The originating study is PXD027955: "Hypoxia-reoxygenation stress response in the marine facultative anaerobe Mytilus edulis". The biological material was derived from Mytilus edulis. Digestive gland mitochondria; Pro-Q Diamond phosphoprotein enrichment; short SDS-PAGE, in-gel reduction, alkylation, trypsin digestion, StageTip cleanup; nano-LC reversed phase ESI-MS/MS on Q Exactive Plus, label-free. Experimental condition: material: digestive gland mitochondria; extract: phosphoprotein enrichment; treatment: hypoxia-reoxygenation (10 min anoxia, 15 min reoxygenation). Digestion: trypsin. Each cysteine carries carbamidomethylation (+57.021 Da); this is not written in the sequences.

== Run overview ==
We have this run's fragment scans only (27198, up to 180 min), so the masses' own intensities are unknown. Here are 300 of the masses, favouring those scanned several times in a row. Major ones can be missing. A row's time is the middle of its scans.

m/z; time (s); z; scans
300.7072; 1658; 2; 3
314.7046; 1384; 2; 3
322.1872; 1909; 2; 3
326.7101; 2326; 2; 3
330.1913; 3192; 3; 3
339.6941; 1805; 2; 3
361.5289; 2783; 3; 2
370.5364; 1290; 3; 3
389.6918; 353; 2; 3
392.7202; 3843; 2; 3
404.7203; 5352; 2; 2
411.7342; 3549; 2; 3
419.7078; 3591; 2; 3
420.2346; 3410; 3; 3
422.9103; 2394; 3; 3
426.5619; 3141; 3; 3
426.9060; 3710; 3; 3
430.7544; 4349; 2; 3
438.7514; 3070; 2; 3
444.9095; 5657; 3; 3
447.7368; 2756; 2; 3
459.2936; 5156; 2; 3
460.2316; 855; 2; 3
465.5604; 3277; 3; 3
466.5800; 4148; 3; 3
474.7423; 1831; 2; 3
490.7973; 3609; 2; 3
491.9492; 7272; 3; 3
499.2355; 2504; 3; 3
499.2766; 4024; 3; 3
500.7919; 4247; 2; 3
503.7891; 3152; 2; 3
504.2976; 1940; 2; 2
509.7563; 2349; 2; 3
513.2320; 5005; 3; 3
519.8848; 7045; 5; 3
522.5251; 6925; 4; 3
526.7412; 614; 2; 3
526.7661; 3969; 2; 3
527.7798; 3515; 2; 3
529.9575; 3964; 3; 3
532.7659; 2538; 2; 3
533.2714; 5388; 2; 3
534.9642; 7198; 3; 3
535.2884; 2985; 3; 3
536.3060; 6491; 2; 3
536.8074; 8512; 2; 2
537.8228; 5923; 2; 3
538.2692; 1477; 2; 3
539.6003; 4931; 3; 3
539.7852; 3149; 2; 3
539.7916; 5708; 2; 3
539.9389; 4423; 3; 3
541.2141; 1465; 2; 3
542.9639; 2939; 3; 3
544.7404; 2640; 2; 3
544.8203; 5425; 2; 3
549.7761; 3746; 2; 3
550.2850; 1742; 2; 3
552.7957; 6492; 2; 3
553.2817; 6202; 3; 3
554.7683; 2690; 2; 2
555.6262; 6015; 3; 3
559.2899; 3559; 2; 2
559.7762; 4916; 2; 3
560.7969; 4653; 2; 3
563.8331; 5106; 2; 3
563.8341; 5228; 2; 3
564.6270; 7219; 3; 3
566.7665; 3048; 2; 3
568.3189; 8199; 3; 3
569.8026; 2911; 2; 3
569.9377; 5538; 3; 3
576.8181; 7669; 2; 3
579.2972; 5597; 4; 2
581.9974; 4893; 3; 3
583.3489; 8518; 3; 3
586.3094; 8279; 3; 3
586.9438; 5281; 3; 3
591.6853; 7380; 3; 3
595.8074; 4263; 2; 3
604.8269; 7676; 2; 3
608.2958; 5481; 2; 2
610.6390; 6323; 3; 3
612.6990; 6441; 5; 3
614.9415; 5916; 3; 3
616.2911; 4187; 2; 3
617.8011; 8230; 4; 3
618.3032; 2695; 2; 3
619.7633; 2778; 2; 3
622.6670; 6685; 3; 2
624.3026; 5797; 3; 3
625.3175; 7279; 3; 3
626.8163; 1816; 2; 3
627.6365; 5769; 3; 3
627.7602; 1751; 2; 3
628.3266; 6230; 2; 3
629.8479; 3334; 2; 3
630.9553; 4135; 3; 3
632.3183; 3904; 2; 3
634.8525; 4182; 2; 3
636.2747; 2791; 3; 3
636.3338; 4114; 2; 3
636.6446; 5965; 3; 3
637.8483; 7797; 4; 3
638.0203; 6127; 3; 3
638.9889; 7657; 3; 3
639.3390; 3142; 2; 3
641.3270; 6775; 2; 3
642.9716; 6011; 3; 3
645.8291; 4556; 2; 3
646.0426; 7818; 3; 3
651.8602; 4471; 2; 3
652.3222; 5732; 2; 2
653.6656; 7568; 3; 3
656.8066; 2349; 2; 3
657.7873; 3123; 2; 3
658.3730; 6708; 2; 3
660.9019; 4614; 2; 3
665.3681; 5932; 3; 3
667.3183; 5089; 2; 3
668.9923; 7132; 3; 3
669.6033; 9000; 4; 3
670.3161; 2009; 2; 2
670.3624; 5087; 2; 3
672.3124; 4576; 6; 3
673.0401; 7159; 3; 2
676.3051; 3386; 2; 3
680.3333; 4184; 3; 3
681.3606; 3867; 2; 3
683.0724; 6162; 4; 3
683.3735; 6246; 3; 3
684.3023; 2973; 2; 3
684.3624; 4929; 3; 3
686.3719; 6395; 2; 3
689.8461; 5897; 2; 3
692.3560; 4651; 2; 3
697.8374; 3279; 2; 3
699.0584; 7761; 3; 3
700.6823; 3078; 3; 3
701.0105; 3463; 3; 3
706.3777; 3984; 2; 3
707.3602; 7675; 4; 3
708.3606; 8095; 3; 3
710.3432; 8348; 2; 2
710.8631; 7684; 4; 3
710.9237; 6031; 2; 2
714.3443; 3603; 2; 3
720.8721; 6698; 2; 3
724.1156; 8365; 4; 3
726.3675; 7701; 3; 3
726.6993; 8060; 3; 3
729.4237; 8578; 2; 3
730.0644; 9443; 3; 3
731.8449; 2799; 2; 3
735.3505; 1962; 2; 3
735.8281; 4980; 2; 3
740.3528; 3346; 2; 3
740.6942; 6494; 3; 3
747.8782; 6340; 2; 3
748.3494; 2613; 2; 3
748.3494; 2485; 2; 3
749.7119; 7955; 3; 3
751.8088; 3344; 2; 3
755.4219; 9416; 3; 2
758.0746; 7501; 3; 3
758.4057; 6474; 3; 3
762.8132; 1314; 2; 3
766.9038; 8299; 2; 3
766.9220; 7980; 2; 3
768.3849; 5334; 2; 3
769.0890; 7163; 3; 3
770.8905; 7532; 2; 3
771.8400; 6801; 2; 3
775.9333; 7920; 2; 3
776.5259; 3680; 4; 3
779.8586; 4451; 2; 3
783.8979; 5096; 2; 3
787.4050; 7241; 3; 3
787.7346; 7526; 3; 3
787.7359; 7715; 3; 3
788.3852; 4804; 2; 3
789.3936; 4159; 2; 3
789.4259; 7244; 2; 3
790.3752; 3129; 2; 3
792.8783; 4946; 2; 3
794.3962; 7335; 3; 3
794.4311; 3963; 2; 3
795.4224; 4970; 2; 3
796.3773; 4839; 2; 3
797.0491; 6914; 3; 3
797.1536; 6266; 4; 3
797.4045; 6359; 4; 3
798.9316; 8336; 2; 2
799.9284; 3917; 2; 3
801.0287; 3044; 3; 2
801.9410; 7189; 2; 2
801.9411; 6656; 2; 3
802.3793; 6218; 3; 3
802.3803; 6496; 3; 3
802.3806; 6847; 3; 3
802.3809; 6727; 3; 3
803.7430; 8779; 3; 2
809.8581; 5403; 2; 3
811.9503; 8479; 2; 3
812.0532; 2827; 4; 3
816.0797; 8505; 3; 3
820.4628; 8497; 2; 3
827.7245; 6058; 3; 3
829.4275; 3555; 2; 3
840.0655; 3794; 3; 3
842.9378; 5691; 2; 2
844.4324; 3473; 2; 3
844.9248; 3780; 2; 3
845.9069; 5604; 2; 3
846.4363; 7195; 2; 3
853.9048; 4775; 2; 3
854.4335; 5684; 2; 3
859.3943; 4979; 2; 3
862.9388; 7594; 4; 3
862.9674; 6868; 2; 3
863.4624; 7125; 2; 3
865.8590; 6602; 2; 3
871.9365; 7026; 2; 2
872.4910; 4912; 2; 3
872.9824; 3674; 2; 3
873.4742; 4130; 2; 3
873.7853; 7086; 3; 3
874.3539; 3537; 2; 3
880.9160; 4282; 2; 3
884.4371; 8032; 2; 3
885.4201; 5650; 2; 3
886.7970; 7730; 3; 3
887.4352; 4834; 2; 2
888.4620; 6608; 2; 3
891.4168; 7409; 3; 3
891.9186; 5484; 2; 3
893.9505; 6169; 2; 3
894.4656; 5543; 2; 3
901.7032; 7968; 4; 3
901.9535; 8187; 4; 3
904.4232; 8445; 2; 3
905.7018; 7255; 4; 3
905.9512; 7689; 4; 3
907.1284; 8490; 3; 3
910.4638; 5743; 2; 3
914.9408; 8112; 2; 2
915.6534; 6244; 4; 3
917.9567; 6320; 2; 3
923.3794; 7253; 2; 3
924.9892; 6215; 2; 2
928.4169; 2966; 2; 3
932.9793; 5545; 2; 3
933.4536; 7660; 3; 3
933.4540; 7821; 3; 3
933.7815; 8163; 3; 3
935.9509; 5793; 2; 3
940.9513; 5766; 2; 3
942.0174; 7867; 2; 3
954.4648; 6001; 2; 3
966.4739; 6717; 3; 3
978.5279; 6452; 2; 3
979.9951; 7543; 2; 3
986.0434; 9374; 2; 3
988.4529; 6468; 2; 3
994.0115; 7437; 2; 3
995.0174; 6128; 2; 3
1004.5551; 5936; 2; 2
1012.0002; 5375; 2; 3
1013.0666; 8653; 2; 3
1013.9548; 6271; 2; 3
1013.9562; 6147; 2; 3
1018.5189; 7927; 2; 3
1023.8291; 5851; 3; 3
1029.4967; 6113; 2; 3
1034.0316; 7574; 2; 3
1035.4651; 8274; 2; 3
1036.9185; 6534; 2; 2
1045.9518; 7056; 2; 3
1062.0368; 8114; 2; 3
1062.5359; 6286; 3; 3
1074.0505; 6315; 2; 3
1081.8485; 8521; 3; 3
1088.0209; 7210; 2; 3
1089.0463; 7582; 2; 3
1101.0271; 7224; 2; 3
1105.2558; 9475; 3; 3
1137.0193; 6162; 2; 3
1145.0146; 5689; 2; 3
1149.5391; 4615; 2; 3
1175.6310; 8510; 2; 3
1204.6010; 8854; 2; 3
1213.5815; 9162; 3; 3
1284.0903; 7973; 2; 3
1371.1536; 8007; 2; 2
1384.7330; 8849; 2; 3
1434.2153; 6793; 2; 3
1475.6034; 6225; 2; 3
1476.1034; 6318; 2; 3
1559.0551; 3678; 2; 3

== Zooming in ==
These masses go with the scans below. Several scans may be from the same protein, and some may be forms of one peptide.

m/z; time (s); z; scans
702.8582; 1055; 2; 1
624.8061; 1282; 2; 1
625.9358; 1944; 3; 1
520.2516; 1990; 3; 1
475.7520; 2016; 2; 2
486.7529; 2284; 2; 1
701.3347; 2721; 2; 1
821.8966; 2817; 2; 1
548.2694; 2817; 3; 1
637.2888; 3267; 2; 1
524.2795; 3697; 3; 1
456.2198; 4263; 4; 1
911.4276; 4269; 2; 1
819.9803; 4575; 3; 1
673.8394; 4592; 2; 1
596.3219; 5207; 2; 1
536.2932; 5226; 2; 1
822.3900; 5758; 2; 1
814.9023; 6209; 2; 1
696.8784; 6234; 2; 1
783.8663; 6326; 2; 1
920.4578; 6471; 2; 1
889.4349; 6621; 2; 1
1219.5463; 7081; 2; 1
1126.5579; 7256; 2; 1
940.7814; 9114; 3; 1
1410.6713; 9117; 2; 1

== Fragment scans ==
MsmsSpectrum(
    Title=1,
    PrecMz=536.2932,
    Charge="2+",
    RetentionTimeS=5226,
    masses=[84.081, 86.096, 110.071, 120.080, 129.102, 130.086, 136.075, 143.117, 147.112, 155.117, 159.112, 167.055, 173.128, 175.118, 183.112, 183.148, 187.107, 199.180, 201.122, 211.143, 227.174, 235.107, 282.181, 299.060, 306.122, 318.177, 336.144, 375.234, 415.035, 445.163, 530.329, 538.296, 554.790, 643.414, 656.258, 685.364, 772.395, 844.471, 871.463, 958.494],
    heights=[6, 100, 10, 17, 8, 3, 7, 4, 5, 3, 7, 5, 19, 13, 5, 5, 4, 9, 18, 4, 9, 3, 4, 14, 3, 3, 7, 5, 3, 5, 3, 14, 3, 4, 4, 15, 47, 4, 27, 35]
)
Ion assignments: 86.096 imm(L/I); 772.395 y6; 958.494 y8; 871.463 y7; 173.128 a2; 201.122 b2; 120.080 imm(F); 685.364 y5; 538.296 y4; 175.118 y1; 159.112 int SV-CO; 136.075 imm(Y); 183.112 b2-H2O; 375.234 y3; 187.107 int SV; 282.181 b3-H2O; 235.107 int SF
What it could be:
1) ISVSFYSIR	near certain

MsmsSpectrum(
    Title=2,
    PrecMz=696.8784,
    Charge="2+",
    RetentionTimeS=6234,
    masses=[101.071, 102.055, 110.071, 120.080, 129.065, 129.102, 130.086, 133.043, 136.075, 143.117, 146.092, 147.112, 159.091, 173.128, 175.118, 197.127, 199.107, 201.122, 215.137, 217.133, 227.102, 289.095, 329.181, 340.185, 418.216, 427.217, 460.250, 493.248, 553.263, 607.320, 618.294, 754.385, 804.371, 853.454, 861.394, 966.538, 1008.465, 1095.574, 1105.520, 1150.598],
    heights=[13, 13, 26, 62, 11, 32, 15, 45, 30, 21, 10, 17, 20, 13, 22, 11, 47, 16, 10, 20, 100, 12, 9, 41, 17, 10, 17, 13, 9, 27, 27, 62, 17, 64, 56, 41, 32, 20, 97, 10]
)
Ion assignments: 853.454 y7; 120.080 imm(F); 754.385 y6; 966.538 y8; 340.185 int PEI; 129.102 y1-H2O; 607.320 y5; 1095.574 y9; 460.250 y4; 147.112 y1; 201.122 b2; 130.086 y1-NH3; 173.128 a2; 102.055 imm(E); 101.071 imm(Q); 427.217 b4; 329.181 y3-NH3
What it could be:
1) LSPEIVFFNQAK	near certain

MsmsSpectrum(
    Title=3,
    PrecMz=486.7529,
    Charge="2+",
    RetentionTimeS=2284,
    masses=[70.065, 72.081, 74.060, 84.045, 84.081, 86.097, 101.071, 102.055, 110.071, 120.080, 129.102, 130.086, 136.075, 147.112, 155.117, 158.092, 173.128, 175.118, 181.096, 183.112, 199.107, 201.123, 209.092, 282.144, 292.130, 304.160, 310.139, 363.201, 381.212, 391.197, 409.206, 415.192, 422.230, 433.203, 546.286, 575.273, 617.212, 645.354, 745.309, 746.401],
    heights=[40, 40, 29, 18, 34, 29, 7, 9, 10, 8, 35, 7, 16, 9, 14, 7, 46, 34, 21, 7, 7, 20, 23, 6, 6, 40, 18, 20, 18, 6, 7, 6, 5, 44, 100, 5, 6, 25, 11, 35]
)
Ion assignments: 546.286 y4; 173.128 int TV-CO; 433.203 y3; 70.065 imm(P); 304.160 y2; 72.081 imm(V); 746.401 y6; 175.118 y1; 86.097 imm(L/I); 74.060 imm(T); 645.354 y5; 209.092 b2-H2O; 201.123 int TV; 310.139 b3-H2O; 84.045 imm(E-H2O); 102.055 a1; 183.112 int TV-H2O; 199.107 a2; 409.206 b4-H2O; 158.092 y1-NH3; 415.192 y3-H2O; 422.230 y7(2+)
What it could be:
1) EPTVIEER	near certain

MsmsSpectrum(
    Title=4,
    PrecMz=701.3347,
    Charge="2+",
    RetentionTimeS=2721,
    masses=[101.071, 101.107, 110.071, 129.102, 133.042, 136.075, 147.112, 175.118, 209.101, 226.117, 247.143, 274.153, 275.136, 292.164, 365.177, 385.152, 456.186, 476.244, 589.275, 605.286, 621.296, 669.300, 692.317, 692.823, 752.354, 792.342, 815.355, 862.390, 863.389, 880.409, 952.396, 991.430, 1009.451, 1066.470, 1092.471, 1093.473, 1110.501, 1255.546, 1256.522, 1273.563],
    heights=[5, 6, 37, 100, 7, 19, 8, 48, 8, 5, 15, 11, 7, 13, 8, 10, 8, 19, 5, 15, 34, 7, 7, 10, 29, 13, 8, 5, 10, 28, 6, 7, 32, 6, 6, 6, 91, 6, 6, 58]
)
Ion assignments: 1110.501 y9; 1273.563 y10; 175.118 y1; 1009.451 y8; 752.354 y6; 880.409 y7; 136.075 imm(Y); 476.244 y4; 605.286 y5; 292.164 b2; 274.153 b2-H2O; 863.389 y7-NH3; 692.823 parent-NH3(2+); 275.136 b2-NH3; 1093.473 y9-NH3; 101.107 a1; 1255.546 y10-H2O; 101.071 imm(Q)
What it could be:
1) KYTEQFESVDR	near certain

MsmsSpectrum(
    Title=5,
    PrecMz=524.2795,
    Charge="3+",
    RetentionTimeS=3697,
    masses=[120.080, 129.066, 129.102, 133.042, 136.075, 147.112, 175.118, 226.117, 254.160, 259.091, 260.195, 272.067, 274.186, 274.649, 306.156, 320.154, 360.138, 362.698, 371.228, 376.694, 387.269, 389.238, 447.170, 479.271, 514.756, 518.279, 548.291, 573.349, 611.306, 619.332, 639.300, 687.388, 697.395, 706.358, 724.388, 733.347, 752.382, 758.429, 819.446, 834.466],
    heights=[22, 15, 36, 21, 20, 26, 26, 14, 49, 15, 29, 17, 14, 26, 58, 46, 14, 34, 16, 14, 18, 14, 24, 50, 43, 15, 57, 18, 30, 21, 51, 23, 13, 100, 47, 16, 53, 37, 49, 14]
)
Ion assignments: 706.358 y6; 752.382 b6; 639.300 b5; 479.271 b4; 254.160 b2; 819.446 y7; 724.388 a6; 320.154 b5(2+); 129.102 y1-H2O; 611.306 a5; 260.195 y2; 147.112 y1; 447.170 int STEE; 619.332 y5; 133.042 imm(C(cam)); 371.228 y3-H2O; 518.279 y4; 259.091 int EE; 226.117 int PQ; 360.138 int TEE; 376.694 b6(2+); 389.238 y3
What it could be:
1) PRPQCLLSTEELK	near certain

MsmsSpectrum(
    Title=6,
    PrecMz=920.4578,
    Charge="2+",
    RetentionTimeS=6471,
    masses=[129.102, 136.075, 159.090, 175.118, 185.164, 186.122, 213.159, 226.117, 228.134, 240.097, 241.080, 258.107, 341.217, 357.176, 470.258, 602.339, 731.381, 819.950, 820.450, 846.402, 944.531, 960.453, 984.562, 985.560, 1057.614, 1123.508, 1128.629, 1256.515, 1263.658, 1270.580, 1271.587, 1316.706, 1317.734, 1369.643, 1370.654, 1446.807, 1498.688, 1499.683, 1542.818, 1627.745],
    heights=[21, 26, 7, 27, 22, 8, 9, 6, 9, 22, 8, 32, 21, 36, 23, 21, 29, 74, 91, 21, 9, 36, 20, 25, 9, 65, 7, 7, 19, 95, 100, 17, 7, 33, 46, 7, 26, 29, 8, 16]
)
Ion assignments: 1271.587 y9 M+1; 1270.580 y9; 1123.508 y8; 1370.654 y10 M+1; 960.453 y7; 357.176 int VQE; 1369.643 y10; 258.107 int QE; 731.381 y5; 1499.683 y11 M+1; 175.118 y1; 136.075 imm(Y); 1498.688 y11; 470.258 b4; 240.097 int QE-H2O; 185.164 a2; 341.217 b3; 602.339 y4; 846.402 y6; 228.134 int VQ; 213.159 b2; 159.090 imm(W)
What it could be:
1) IVQEVFYNDEWQLR selected as M+1	near certain

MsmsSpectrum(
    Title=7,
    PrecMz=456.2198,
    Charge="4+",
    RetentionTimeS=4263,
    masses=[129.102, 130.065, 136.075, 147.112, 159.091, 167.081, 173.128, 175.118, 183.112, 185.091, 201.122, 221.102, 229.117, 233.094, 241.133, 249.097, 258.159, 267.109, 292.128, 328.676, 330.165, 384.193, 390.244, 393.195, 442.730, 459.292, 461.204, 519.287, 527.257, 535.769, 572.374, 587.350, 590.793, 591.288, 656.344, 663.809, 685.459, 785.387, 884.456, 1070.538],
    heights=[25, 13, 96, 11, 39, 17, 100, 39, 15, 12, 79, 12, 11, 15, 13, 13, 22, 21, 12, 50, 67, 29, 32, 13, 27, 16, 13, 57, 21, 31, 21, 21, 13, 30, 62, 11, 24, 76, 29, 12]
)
Ion assignments: 173.128 a2; 136.075 imm(Y); 201.122 b2; 785.387 y6; 330.165 b3; 656.344 y5; 519.287 y4; 328.676 y5(2+); 175.118 y1; 159.091 imm(W); 390.244 y3; 535.769 y8(2+); 591.288 y9-NH3(2+); 884.456 y7; 384.193 y6-H2O(2+); 442.730 y7(2+); 527.257 y8-NH3(2+); 267.109 int EH; 183.112 b2-H2O; 393.195 y6(2+); 249.097 int EH-H2O; 590.793 y9-H2O(2+); 461.204 b4; 292.128 int YQ; 1070.538 y8; 229.117 int VE
What it could be:
1) TVEMYQWVEHESKR	near certain

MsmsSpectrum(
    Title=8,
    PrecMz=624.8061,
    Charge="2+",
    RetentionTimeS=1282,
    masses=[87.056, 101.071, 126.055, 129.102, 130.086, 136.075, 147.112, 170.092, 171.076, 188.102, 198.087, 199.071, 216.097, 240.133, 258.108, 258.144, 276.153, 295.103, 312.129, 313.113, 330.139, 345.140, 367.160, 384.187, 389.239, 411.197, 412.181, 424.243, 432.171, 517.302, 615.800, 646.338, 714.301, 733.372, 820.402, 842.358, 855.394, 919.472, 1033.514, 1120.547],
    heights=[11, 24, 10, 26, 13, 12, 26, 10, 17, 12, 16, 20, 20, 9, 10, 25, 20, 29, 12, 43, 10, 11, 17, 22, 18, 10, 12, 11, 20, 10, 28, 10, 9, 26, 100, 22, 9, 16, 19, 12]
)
Ion assignments: 820.402 y7; 313.113 b3-NH3; 615.800 parent-H2O(2+); 129.102 y1-H2O; 147.112 y1; 733.372 y6; 258.144 y2-H2O; 101.071 a1; 842.358 b8-H2O; 199.071 b2-NH3; 216.097 b2; 276.153 y2; 432.171 int SSEQ; 1033.514 y9; 389.239 y3; 198.087 b2-H2O; 919.472 y8; 130.086 y1-NH3; 312.129 b3-H2O; 1120.547 y10; 188.102 a2; 412.181 b4-NH3; 345.140 int SEQ; 87.056 imm(N); 330.139 b3; 411.197 b4-H2O; 517.302 y4; 258.108 int EQ; 646.338 y5; 714.301 b7-H2O
What it could be:
1) QSNVSSEQIEK	near certain

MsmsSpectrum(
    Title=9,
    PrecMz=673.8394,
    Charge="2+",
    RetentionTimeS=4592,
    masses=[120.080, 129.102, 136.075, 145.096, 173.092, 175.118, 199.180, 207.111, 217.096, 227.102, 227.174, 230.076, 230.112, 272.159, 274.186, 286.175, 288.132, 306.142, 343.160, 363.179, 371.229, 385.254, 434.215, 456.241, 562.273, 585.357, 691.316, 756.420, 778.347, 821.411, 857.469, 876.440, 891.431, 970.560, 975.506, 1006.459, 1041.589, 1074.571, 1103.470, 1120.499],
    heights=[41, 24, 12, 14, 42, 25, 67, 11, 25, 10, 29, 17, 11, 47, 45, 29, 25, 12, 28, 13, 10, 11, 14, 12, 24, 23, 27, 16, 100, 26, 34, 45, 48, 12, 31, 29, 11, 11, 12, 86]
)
Ion assignments: 778.347 y7; 1120.499 y10; 199.180 a2; 891.431 y8; 227.174 b2; 1006.459 y9; 343.160 int LND; 691.316 y6; 175.118 y1; 562.273 y5; 230.076 int ND; 434.215 y4; 363.179 y3; 456.241 b4; 1103.470 y10-NH3
What it could be:
1) LLNDLSEQAGMR	near certain

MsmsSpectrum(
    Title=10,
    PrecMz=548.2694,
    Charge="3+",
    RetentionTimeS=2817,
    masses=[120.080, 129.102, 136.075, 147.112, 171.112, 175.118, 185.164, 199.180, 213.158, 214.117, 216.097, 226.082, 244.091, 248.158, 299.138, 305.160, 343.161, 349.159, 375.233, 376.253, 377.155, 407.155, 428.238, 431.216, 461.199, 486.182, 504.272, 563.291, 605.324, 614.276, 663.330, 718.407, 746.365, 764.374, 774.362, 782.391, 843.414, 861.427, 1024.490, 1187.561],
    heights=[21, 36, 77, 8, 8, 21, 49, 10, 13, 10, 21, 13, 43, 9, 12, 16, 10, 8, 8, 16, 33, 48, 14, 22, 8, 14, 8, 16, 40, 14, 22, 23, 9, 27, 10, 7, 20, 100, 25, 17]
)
Ion assignments: 861.427 y8; 136.075 imm(Y); 185.164 a2; 407.155 int NEY; 244.091 int NE; 129.102 y1-H2O; 764.374 y7; 1024.490 y9; 663.330 y6; 431.216 y8(2+); 216.097 int NE-CO; 843.414 y8-H2O; 1187.561 y10; 376.253 y3; 614.276 int PTDGDK; 486.182 int PTDGD; 213.158 b2; 226.082 int NE-H2O; 214.117 int VN; 343.161 int VNE; 746.365 y7-H2O; 248.158 y2; 147.112 y1
What it could be:
1) IVNEYYPTDGDKTK	near certain

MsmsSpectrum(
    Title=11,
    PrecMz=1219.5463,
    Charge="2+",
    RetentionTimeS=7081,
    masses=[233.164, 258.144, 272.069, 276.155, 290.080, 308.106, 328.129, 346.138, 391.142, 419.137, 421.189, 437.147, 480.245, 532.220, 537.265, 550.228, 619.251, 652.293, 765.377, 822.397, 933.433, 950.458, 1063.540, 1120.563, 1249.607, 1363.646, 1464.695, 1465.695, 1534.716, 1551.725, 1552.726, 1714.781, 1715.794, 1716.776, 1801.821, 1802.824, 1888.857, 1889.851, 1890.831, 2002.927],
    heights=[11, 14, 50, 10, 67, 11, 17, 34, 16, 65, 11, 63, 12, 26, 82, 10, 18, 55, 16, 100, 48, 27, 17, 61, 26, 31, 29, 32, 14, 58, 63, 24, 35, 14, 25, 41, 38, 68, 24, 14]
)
Ion assignments: 822.397 y8; 537.265 y5; 1889.851 y18 M+1; 290.080 b2; 419.137 b3-H2O; 1552.726 y15 M+1; 437.147 b3; 1120.563 y11; 1551.725 y15; 652.293 y6; 272.069 b2-H2O; 933.433 y9-NH3; 1802.824 y17 M+1; 1888.857 y18; 1715.794 y16 M+1; 1465.695 y14 M+1; 1363.646 y13; 1464.695 y14; 950.458 y9; 532.220 b4-H2O; 1249.607 y12; 1801.821 y17; 1714.781 y16; 619.251 b5-H2O; 1063.540 y10; 765.377 y7; 258.144 y2-H2O; 480.245 y4; 421.189 int CFL; 308.106 int CF; 550.228 b4; 276.155 y2
What it could be:
1) ECFLSSYSTNEGLQGLDGGFEK	near certain

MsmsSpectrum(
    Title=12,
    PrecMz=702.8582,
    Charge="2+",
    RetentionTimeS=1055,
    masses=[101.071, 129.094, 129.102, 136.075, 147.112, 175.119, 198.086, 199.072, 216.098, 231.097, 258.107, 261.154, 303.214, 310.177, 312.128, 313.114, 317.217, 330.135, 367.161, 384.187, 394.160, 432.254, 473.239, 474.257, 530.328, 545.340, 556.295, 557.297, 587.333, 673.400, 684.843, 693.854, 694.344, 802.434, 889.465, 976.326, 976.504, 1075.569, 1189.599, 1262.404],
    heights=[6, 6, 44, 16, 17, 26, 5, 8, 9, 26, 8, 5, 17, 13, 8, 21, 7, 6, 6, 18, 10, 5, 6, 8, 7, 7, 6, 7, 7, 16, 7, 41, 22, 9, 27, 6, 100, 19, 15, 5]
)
Relative to scan 8, the neutral mass is about 156.10 Da heavier. Recurring here: scan 8's b2 and b3. Moved by the same mass: scan 8's y1 to 303.214 (y2 here), y2 to 432.254 (y3 here), y3 to 545.340 (y4 here), y4 to 673.400 (y5 here), y5 to 802.434 (y6 here).
Ion assignments: 976.504 y8; 693.854 parent-H2O(2+); 889.465 y7; 175.119 y1; 694.344 parent-NH3(2+); 313.114 b3-NH3; 1075.569 y9; 303.214 y2; 673.400 y5; 1189.599 y10; 802.434 y6; 216.098 b2; 258.107 int EQ; 199.072 b2-NH3; 312.128 b3-H2O; 545.340 y4; 330.135 b3; 101.071 a1; 198.086 b2-H2O; 432.254 y3
What it could be:
1) QSNVSSEQIEKR	near certain

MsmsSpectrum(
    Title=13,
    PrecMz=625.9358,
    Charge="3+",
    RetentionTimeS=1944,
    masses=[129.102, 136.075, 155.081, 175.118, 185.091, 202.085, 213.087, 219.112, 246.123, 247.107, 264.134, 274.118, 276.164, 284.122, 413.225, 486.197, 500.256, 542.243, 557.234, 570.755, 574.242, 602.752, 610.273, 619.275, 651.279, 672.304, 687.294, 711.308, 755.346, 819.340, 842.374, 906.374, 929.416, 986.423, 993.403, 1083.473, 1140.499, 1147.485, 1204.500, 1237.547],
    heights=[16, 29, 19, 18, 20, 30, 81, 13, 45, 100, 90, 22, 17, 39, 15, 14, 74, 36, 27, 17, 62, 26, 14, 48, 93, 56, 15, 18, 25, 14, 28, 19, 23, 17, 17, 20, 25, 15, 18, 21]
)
Ion assignments: 651.279 y13(2+); 264.134 a2; 213.087 int PD; 500.256 y4; 574.242 y11(2+); 284.122 int PDA; 542.243 y11-CH4SO(2+); 136.075 imm(Y); 842.374 y8-CH4SO; 557.234 b5-H2O; 602.752 y12(2+); 1140.499 y12-CH4SO; 755.346 y7-CH4SO; 274.118 b2-H2O; 1237.547 y13-CH4SO; 185.091 int PD-CO; 1083.473 y11-CH4SO; 155.081 int PG; 906.374 y8; 175.118 y1; 711.308 b7-H2O; 1204.500 b12; 986.423 y10-CH4SO; 993.403 y9; 276.164 y2; 570.755 y12-CH4SO(2+); 413.225 y3; 1147.485 y11; 486.197 b4-H2O; 819.340 y7
What it could be:
1) QYPDAPGPGSSM[Oxidation]GDSHTR	near certain

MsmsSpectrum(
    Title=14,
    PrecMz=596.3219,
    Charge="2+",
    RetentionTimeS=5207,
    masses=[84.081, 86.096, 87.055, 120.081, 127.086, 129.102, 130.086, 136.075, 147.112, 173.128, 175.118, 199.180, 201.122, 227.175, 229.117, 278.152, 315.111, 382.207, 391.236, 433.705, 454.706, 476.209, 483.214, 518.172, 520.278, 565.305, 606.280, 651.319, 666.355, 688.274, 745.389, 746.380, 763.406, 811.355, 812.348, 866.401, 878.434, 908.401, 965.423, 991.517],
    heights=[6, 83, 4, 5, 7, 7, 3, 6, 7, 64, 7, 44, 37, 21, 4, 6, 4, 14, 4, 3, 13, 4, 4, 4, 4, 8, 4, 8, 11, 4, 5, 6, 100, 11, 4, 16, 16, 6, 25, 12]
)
Ion assignments: 763.406 y6; 86.096 imm(L/I); 173.128 a2; 199.180 int LL-CO; 201.122 b2; 227.175 int LL; 878.434 y7; 382.207 y6(2+); 991.517 y8; 666.355 y5; 565.305 y4; 175.118 y1; 746.380 y6-NH3; 136.075 imm(Y); 745.389 y6-H2O; 229.117 int LD; 476.209 int PTYN; 87.055 imm(N)
What it could be:
1) SLLDPTYNIR	near certain

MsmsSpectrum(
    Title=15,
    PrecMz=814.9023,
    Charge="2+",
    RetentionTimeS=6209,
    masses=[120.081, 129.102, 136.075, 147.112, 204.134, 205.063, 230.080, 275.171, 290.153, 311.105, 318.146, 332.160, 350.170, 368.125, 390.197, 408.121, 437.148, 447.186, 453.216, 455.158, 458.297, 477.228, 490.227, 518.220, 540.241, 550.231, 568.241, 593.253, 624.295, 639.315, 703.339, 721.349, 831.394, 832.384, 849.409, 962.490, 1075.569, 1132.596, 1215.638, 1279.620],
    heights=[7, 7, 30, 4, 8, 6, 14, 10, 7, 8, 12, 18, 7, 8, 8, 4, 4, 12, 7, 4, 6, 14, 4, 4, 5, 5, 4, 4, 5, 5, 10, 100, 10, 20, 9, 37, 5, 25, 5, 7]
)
Ion assignments: 721.349 y7; 962.490 y9; 136.075 imm(Y); 1132.596 y11; 832.384 y8-NH3; 332.160 b3-H2O; 477.228 y5; 447.186 int PFSD; 318.146 int M[Oxidation]GI; 831.394 y8-H2O; 703.339 y7-H2O; 275.171 y3; 849.409 y8; 204.134 y2; 390.197 y4; 311.105 int YM[Oxidation]; 368.125 int YM[Oxidation]G; 350.170 b3; 129.102 y1-H2O; 1279.620 y12; 120.081 imm(F); 205.063 int M[Oxidation]G; 1075.569 y10; 624.295 y6; 1215.638 y12-CH4SO; 455.158 int SYM[Oxidation]G; 518.220 int PFSDA; 490.227 b5-CH4SO; 147.112 y1
What it could be:
1) VSYM[Oxidation]GILQPFSDAGK	near certain

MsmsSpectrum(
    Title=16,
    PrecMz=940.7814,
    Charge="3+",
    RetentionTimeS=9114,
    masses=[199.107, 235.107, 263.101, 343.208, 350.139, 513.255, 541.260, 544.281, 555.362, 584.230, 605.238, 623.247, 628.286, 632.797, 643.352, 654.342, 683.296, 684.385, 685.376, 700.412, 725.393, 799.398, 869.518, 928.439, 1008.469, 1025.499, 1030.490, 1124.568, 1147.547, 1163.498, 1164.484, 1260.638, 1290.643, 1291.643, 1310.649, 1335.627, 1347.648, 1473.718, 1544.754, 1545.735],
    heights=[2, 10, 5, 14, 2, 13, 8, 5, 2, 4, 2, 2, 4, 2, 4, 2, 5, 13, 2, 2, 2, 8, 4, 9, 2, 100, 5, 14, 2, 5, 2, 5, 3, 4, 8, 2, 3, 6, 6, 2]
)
Ion assignments: 1025.499 y9; 343.208 y3; 1124.568 y10; 513.255 y9(2+); 684.385 y6; 235.107 a2; 928.439 y8; 799.398 y7; 541.260 int PTDNL; 1310.649 y11; 1544.754 y13; 1473.718 y12; 683.296 int PEDQNV; 1163.498 b10; 263.101 b2; 584.230 int PEDQN; 350.139 b3; 623.247 b5; 1008.469 y9-NH3; 654.342 int PTDNLI; 605.238 b5-H2O; 199.107 int PT
What it could be:
1) DFSWSPTDNLIAYWVPEDQNVPAR	near certain

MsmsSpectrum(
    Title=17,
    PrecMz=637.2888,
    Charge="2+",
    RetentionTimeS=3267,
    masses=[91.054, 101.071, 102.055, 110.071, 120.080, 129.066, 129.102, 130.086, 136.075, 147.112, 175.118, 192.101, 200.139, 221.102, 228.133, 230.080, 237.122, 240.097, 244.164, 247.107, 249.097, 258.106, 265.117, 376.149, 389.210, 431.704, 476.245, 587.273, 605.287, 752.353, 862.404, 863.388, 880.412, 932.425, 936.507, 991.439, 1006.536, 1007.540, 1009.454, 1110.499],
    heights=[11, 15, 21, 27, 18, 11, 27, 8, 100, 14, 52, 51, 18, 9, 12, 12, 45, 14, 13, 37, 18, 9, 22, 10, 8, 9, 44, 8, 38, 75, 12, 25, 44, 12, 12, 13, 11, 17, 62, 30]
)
Against scan 4, this peptide measures about 128.09 Da lighter. The peaks in common include scan 4's y1, y4, y5, y6, y7, y8 and y9.
Ion assignments: 136.075 imm(Y); 752.353 y6; 1009.454 y8; 175.118 y1; 237.122 a2; 476.245 y4; 880.412 y7; 605.287 y5; 247.107 b2-H2O; 1110.499 y9; 863.388 y7-NH3; 265.117 b2; 102.055 imm(E); 120.080 imm(F); 101.071 imm(Q); 240.097 int EQ-H2O; 991.439 y8-H2O; 862.404 y7-H2O; 376.149 b3-H2O; 258.106 int EQ; 431.704 y7-H2O(2+); 389.210 y3; 587.273 y5-H2O
What it could be:
1) YTEQFESVDR	near certain

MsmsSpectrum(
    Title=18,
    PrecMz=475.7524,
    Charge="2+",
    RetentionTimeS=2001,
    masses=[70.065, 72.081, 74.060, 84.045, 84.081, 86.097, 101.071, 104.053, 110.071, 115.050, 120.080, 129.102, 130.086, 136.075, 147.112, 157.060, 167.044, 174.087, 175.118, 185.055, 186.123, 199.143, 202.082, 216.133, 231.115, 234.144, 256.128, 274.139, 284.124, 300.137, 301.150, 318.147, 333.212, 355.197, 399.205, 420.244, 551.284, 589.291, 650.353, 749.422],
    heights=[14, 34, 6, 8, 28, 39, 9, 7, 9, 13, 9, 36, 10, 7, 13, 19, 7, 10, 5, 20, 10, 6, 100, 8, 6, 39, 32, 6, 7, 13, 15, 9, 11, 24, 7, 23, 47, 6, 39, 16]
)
Ion assignments: 202.082 b2; 551.284 y5; 650.353 y6; 234.144 y2; 129.102 y1-H2O; 72.081 imm(V); 256.128 int SVS-H2O; 84.081 imm(K-NH3); 420.244 y4; 185.055 b2-NH3; 749.422 y7; 301.150 b3; 147.112 y1; 300.137 int VMS-H2O; 333.212 y3; 130.086 y1-NH3; 174.087 a2; 318.147 int VMS; 216.133 y2-H2O; 104.053 imm(M); 284.124 b3-NH3; 231.115 int VM; 274.139 int SVS; 199.143 int VV
What it could be:
1) SNVVMSVSK	near certain

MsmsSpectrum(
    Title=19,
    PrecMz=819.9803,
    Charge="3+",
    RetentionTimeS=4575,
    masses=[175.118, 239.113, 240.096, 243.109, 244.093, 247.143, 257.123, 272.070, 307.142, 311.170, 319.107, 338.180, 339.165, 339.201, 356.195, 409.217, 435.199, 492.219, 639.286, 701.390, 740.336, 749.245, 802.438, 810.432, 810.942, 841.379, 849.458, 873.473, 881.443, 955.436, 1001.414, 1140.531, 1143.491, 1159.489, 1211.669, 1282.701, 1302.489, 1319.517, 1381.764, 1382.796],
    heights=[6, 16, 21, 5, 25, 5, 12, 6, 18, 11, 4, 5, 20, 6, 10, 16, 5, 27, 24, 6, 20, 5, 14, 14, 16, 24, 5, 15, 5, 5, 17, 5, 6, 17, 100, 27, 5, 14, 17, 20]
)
Ion assignments: 492.219 y4; 244.093 b2; 841.379 y7; 639.286 y5; 740.336 y6; 307.142 y2; 1001.414 y8; 1159.489 y10; 1319.517 y11; 749.245 b6; 435.199 y3; 1302.489 y11-NH3; 319.107 int CGT
What it could be:
1) DQECDTFNQCGTCTTFGQCK selected as M+1	near certain

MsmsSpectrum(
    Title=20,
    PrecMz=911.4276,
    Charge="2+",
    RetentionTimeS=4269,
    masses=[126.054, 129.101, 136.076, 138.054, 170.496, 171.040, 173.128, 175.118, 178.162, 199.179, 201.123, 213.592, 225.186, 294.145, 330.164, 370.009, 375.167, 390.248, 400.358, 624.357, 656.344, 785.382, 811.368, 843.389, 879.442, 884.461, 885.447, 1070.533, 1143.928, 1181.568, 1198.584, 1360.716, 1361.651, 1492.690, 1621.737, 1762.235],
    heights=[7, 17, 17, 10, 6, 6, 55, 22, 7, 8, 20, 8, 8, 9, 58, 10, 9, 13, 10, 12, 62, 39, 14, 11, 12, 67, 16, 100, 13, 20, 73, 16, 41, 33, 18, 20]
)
Same neutral mass as scan 7, in a different charge state and at about the same time. Shared peaks include scan 7's b2, b3, y1, y3, y5, y6, y7 and y8.
Ion assignments: 1070.533 y8; 1198.584 y9; 884.461 y7; 656.344 y5; 330.164 b3; 173.128 a2; 1361.651 y10; 785.382 y6; 1492.690 y11; 175.118 y1; 1181.568 y9-NH3; 201.123 b2; 1621.737 y12; 136.076 imm(Y); 811.368 y12(2+); 390.248 y3
What it could be:
1) TVEMYQWVEHESKR	near certain

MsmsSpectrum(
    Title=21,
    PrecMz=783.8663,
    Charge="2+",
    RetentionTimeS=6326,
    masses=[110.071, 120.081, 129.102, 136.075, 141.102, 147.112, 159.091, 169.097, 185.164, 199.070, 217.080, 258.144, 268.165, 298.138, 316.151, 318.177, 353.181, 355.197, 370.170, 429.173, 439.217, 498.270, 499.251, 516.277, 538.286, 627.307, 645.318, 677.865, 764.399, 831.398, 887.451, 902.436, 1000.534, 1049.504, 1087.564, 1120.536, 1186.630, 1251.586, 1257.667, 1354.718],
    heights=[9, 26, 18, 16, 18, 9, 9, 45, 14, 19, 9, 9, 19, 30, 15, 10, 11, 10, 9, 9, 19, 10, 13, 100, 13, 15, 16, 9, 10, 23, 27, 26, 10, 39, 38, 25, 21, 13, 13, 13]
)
Ion assignments: 516.277 y5; 1049.504 y9; 298.138 b3-H2O; 902.436 y8; 120.081 imm(F); 1120.536 y10; 831.398 y7; 199.070 b2-H2O; 129.102 y1-H2O; 645.318 y6; 316.151 b3; 627.307 y6-H2O; 1251.586 y11; 499.251 y5-NH3; 318.177 y3; 498.270 y5-H2O; 217.080 b2; 370.170 int PTGN; 159.091 imm(W); 147.112 y1
What it could be:
1) ESVMAFAWEPTGNK	near certain
Looks chimeric with: VLPAVSISYVVYEK/2 at m/z 783.94, with 439.217 y3; 538.286 y4; 887.451 y7; 1000.534 y8; 1087.564 y9; 1186.630 y10; 1257.667 y11; 1354.718 y12

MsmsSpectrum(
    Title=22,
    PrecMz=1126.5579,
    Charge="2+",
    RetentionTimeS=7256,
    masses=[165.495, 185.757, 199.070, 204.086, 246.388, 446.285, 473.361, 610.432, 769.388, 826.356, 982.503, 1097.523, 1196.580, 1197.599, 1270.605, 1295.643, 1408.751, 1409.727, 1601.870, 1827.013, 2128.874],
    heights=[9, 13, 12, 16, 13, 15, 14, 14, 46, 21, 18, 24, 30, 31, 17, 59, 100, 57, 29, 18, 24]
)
Ion assignments: 1408.751 y13; 1295.643 y12; 769.388 y7; 1196.580 y11; 1097.523 y10; 826.356 b8-H2O; 982.503 y9; 1270.605 b12; 199.070 b2-H2O
What it could be:
1) ESDGIDNIIVVDNVPEVGPDR	very likely

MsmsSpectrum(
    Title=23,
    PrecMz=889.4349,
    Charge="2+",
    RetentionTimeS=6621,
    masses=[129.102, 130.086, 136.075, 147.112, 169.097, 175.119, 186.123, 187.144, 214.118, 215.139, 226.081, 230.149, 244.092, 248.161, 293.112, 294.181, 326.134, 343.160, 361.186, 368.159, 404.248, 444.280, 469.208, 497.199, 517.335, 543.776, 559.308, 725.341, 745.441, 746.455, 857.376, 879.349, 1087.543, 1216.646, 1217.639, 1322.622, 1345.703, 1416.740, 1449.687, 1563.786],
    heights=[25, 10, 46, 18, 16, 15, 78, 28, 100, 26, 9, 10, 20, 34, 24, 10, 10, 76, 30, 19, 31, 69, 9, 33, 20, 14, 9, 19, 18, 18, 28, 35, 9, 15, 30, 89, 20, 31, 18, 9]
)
Ion assignments: 214.118 b2; 1322.622 y11; 186.123 a2; 343.160 b3; 444.280 y4; 248.161 y2; 129.102 y1-H2O; 244.092 int NE; 147.112 y1; 230.149 y2-H2O; 130.086 y1-NH3; 326.134 b3-NH3; 559.308 y5; 226.081 int NE-H2O
What it could be:
1) VNELPEEFNFDPVTK	near certain
Looks chimeric with: NVFAQDENIDIIGVTK/2 at m/z 888.46, with 361.186 b3; 404.248 y4; 517.335 y5; 745.441 y7; 1216.646 y11

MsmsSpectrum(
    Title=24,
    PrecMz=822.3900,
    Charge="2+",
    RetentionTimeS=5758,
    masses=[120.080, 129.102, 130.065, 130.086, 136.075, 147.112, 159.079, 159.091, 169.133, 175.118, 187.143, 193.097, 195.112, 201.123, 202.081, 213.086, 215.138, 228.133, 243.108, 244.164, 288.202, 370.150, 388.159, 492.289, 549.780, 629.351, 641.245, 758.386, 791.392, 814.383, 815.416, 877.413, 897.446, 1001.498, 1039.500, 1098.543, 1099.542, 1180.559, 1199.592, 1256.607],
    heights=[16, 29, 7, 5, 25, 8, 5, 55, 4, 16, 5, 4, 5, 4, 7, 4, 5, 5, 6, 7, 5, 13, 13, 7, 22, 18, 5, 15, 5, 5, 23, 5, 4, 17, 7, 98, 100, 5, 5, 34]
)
Ion assignments: 1099.542 y9 M+1; 1098.543 y9; 159.091 imm(W); 1256.607 y11; 815.416 y7; 549.780 y9(2+); 629.351 y5; 1001.498 y8; 175.118 y1; 120.080 imm(F); 758.386 y6; 388.159 b3; 370.150 b3-H2O; 492.289 y4; 202.081 b2; 1199.592 y10; 288.202 y2
What it could be:
1) NSWGTPWGEHGFLR	near certain

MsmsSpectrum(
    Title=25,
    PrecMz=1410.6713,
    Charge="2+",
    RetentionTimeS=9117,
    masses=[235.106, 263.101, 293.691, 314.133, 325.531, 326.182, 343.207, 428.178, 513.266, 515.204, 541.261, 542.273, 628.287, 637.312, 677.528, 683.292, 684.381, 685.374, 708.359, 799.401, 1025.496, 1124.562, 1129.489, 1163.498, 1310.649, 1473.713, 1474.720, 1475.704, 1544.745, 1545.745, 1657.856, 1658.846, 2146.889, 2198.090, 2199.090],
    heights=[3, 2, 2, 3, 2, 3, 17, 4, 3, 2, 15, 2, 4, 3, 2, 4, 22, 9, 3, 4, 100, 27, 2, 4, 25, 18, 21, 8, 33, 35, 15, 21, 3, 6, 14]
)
The same neutral mass as scan 16, at another charge and at about the same time. Shared peaks include that scan's y3, y6, y7, y9, y10, y11, y12 and y13.
Ion assignments: 1025.496 y9; 1545.745 y13 M+1; 1544.745 y13; 1124.562 y10; 1310.649 y11; 684.381 y6; 1474.720 y12 M+1; 1658.846 y14 M+1; 1473.713 y12; 343.207 y3; 1657.856 y14; 541.261 int PTDNL; 2199.090 y19 M+1; 2198.090 y19; 799.401 y7; 1163.498 b10; 428.178 int PTDN; 314.133 int PTD; 235.106 a2; 326.182 y3-NH3; 263.101 b2
What it could be:
1) DFSWSPTDNLIAYWVPEDQNVPAR	very likely

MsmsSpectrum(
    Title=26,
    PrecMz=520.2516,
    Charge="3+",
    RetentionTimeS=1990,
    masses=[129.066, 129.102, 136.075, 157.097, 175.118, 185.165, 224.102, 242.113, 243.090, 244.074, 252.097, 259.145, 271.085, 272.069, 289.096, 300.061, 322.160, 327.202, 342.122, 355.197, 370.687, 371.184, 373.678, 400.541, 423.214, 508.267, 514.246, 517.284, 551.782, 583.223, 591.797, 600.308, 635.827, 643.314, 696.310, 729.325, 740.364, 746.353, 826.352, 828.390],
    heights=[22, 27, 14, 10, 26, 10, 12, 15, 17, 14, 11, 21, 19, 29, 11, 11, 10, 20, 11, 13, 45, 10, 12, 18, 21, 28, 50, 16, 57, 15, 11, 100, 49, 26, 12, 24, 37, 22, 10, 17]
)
Ion assignments: 600.308 y12(2+); 551.782 y11(2+); 514.246 parent-H2O(3+); 635.827 y13(2+); 272.069 b2-NH3; 508.267 y10(2+); 129.102 int VG-CO; 175.118 y1; 729.325 y7-NH3; 746.353 y7; 423.214 y8(2+); 259.145 y4(2+); 327.202 int GIVG; 271.085 b2-H2O; 400.541 y12(3+); 828.390 y8-NH3; 517.284 y4; 242.113 int PSG; 583.223 b6-H2O; 355.197 int PSGI; 224.102 int PSG-H2O; 696.310 b7-H2O; 373.678 y7(2+); 289.096 b2; 591.797 y12-NH3(2+); 342.122 b3-H2O; 157.097 int VG
What it could be:
1) QCAPSGIVGGDEGRR	near certain

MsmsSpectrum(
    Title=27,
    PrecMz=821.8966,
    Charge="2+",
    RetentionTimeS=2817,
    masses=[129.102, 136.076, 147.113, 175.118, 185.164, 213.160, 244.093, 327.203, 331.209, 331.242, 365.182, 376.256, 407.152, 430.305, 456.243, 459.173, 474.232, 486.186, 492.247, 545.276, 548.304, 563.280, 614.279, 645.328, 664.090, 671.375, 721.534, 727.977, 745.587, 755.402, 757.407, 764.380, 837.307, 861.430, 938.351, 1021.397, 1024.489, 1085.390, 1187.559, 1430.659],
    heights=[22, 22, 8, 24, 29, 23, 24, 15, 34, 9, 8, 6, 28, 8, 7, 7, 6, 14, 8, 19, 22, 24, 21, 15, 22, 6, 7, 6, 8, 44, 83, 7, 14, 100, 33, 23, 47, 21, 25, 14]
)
Same neutral mass as scan 10, in a different charge state and at about the same time. Recurring here: scan 10's b2, y1, y3, y7, y8, y9 and y10.
Ion assignments: 861.430 y8; 1024.489 y9; 185.164 a2; 1187.559 y10; 213.160 b2; 129.102 y1-H2O; 548.304 y5; 136.076 imm(Y); 614.279 int PTDGDK; 327.203 b3; 486.186 int PTDGD; 147.113 y1; 764.380 y7; 456.243 b4; 376.256 y3
What it could be:
1) IVNEYYPTDGDKTK	near certain

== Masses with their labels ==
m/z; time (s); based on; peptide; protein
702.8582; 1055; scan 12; QSNVSSEQIEKR; Eukaryotic translation initiation factor 3 subunit B (A0A8S3RQG0)
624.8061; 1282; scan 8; QSNVSSEQIEK; Eukaryotic translation initiation factor 3 subunit B (A0A8S3RQG0)
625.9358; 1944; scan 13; QYPDAPGPGSSM[Oxidation]GDSHTR; Transmembrane protein 43 (A0A8S3QMJ4)
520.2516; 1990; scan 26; QCAPSGIVGGDEGRR; UPAR/Ly6 domain-containing protein qvr (A0A8S3S9U9)
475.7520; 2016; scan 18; SNVVMSVSK; ATP8 (F8R4Z3)
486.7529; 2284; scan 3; EPTVIEER; Eukaryotic translation initiation factor 3 subunit B (A0A8S3RQG0)
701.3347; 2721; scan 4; KYTEQFESVDR; Eukaryotic translation initiation factor 3 subunit B (A0A8S3RQG0)
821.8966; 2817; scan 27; IVNEYYPTDGDKTK; Eukaryotic translation initiation factor 3 subunit B (A0A8S3RQG0)
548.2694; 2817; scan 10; IVNEYYPTDGDKTK; Eukaryotic translation initiation factor 3 subunit B (A0A8S3RQG0)
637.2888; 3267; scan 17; YTEQFESVDR; Eukaryotic translation initiation factor 3 subunit B (A0A8S3RQG0)
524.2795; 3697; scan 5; PRPQCLLSTEELK; Eukaryotic translation initiation factor 3 subunit B (A0A8S3RQG0)
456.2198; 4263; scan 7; TVEMYQWVEHESKR; Transmembrane protein 43 (A0A8S3QMJ4)
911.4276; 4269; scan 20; TVEMYQWVEHESKR; Transmembrane protein 43 (A0A8S3QMJ4)
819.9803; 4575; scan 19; DQECDTFNQCGTCTTFGQCK selected as M+1; cathepsin X (A0A8S3SN28)
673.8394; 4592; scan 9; LLNDLSEQAGMR; Mitochondria-eating protein (A0A8S3TW84)
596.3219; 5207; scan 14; SLLDPTYNIR; Transmembrane protein 43 (A0A8S3QMJ4)
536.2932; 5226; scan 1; ISVSFYSIR; Eukaryotic translation initiation factor 3 subunit B (A0A8S3RQG0)
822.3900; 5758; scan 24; NSWGTPWGEHGFLR; cathepsin X (A0A8S3SN28)
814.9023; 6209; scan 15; VSYM[Oxidation]GILQPFSDAGK; ND1
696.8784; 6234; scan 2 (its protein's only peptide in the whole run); LSPEIVFFNQAK; alpha-1,2-Mannosidase (A0A8S3TVB5) (rests on one peptide)
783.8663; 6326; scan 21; ESVMAFAWEPTGNK; Eukaryotic translation initiation factor 3 subunit B (A0A8S3RQG0)
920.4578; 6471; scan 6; IVQEVFYNDEWQLR selected as M+1; UPAR/Ly6 domain-containing protein qvr (A0A8S3S9U9)
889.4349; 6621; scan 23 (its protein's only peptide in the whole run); VNELPEEFNFDPVTK; SEC24 (A0A8S3SYM0) (rests on one peptide)
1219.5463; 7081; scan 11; ECFLSSYSTNEGLQGLDGGFEK; ATP8 (F8R4Z3)
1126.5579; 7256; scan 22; ESDGIDNIIVVDNVPEVGPDR; Eukaryotic translation initiation factor 3 subunit B (A0A8S3RQG0)
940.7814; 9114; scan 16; DFSWSPTDNLIAYWVPEDQNVPAR; Eukaryotic translation initiation factor 3 subunit B (A0A8S3RQG0)
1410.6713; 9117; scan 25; DFSWSPTDNLIAYWVPEDQNVPAR; Eukaryotic translation initiation factor 3 subunit B (A0A8S3RQG0)

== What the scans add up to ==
- Scans 1, 3, 4, 5, 8, 10, 12, 16, 17, 21, 22, 25 and 27: 11 peptides of Eukaryotic translation initiation factor 3 subunit B (MEDL_25390, A0A8S3RQG0). These scans cover residues 59-79, 97-110, 205-212, 349-372, 453-466, 477-485, 595-607, 615-625 and 628-639 of its 699 residues.
- Scans 6 and 26: 2 peptides of UPAR/Ly6 domain-containing protein qvr (MEDL_29664, A0A8S3S9U9). These scans cover residues 92-105 and 109-123 of its 312 residues.
- Scans 7, 13, 14 and 20: 3 peptides of Transmembrane protein 43 (MEDL_10933, A0A8S3QMJ4). These scans cover residues 5-22, 106-115 and 124-137 of its 391 residues.
- Scans 11 and 18: 2 peptides of ATP8 (F8R4Z3). These scans cover residues 31-52 and 69-77 of its 84 residues.
- Scans 19 and 24: 2 peptides of cathepsin X (MEDL_31934, A0A8S3SN28). These scans cover residues 292-311 and 394-407 of its 440 residues.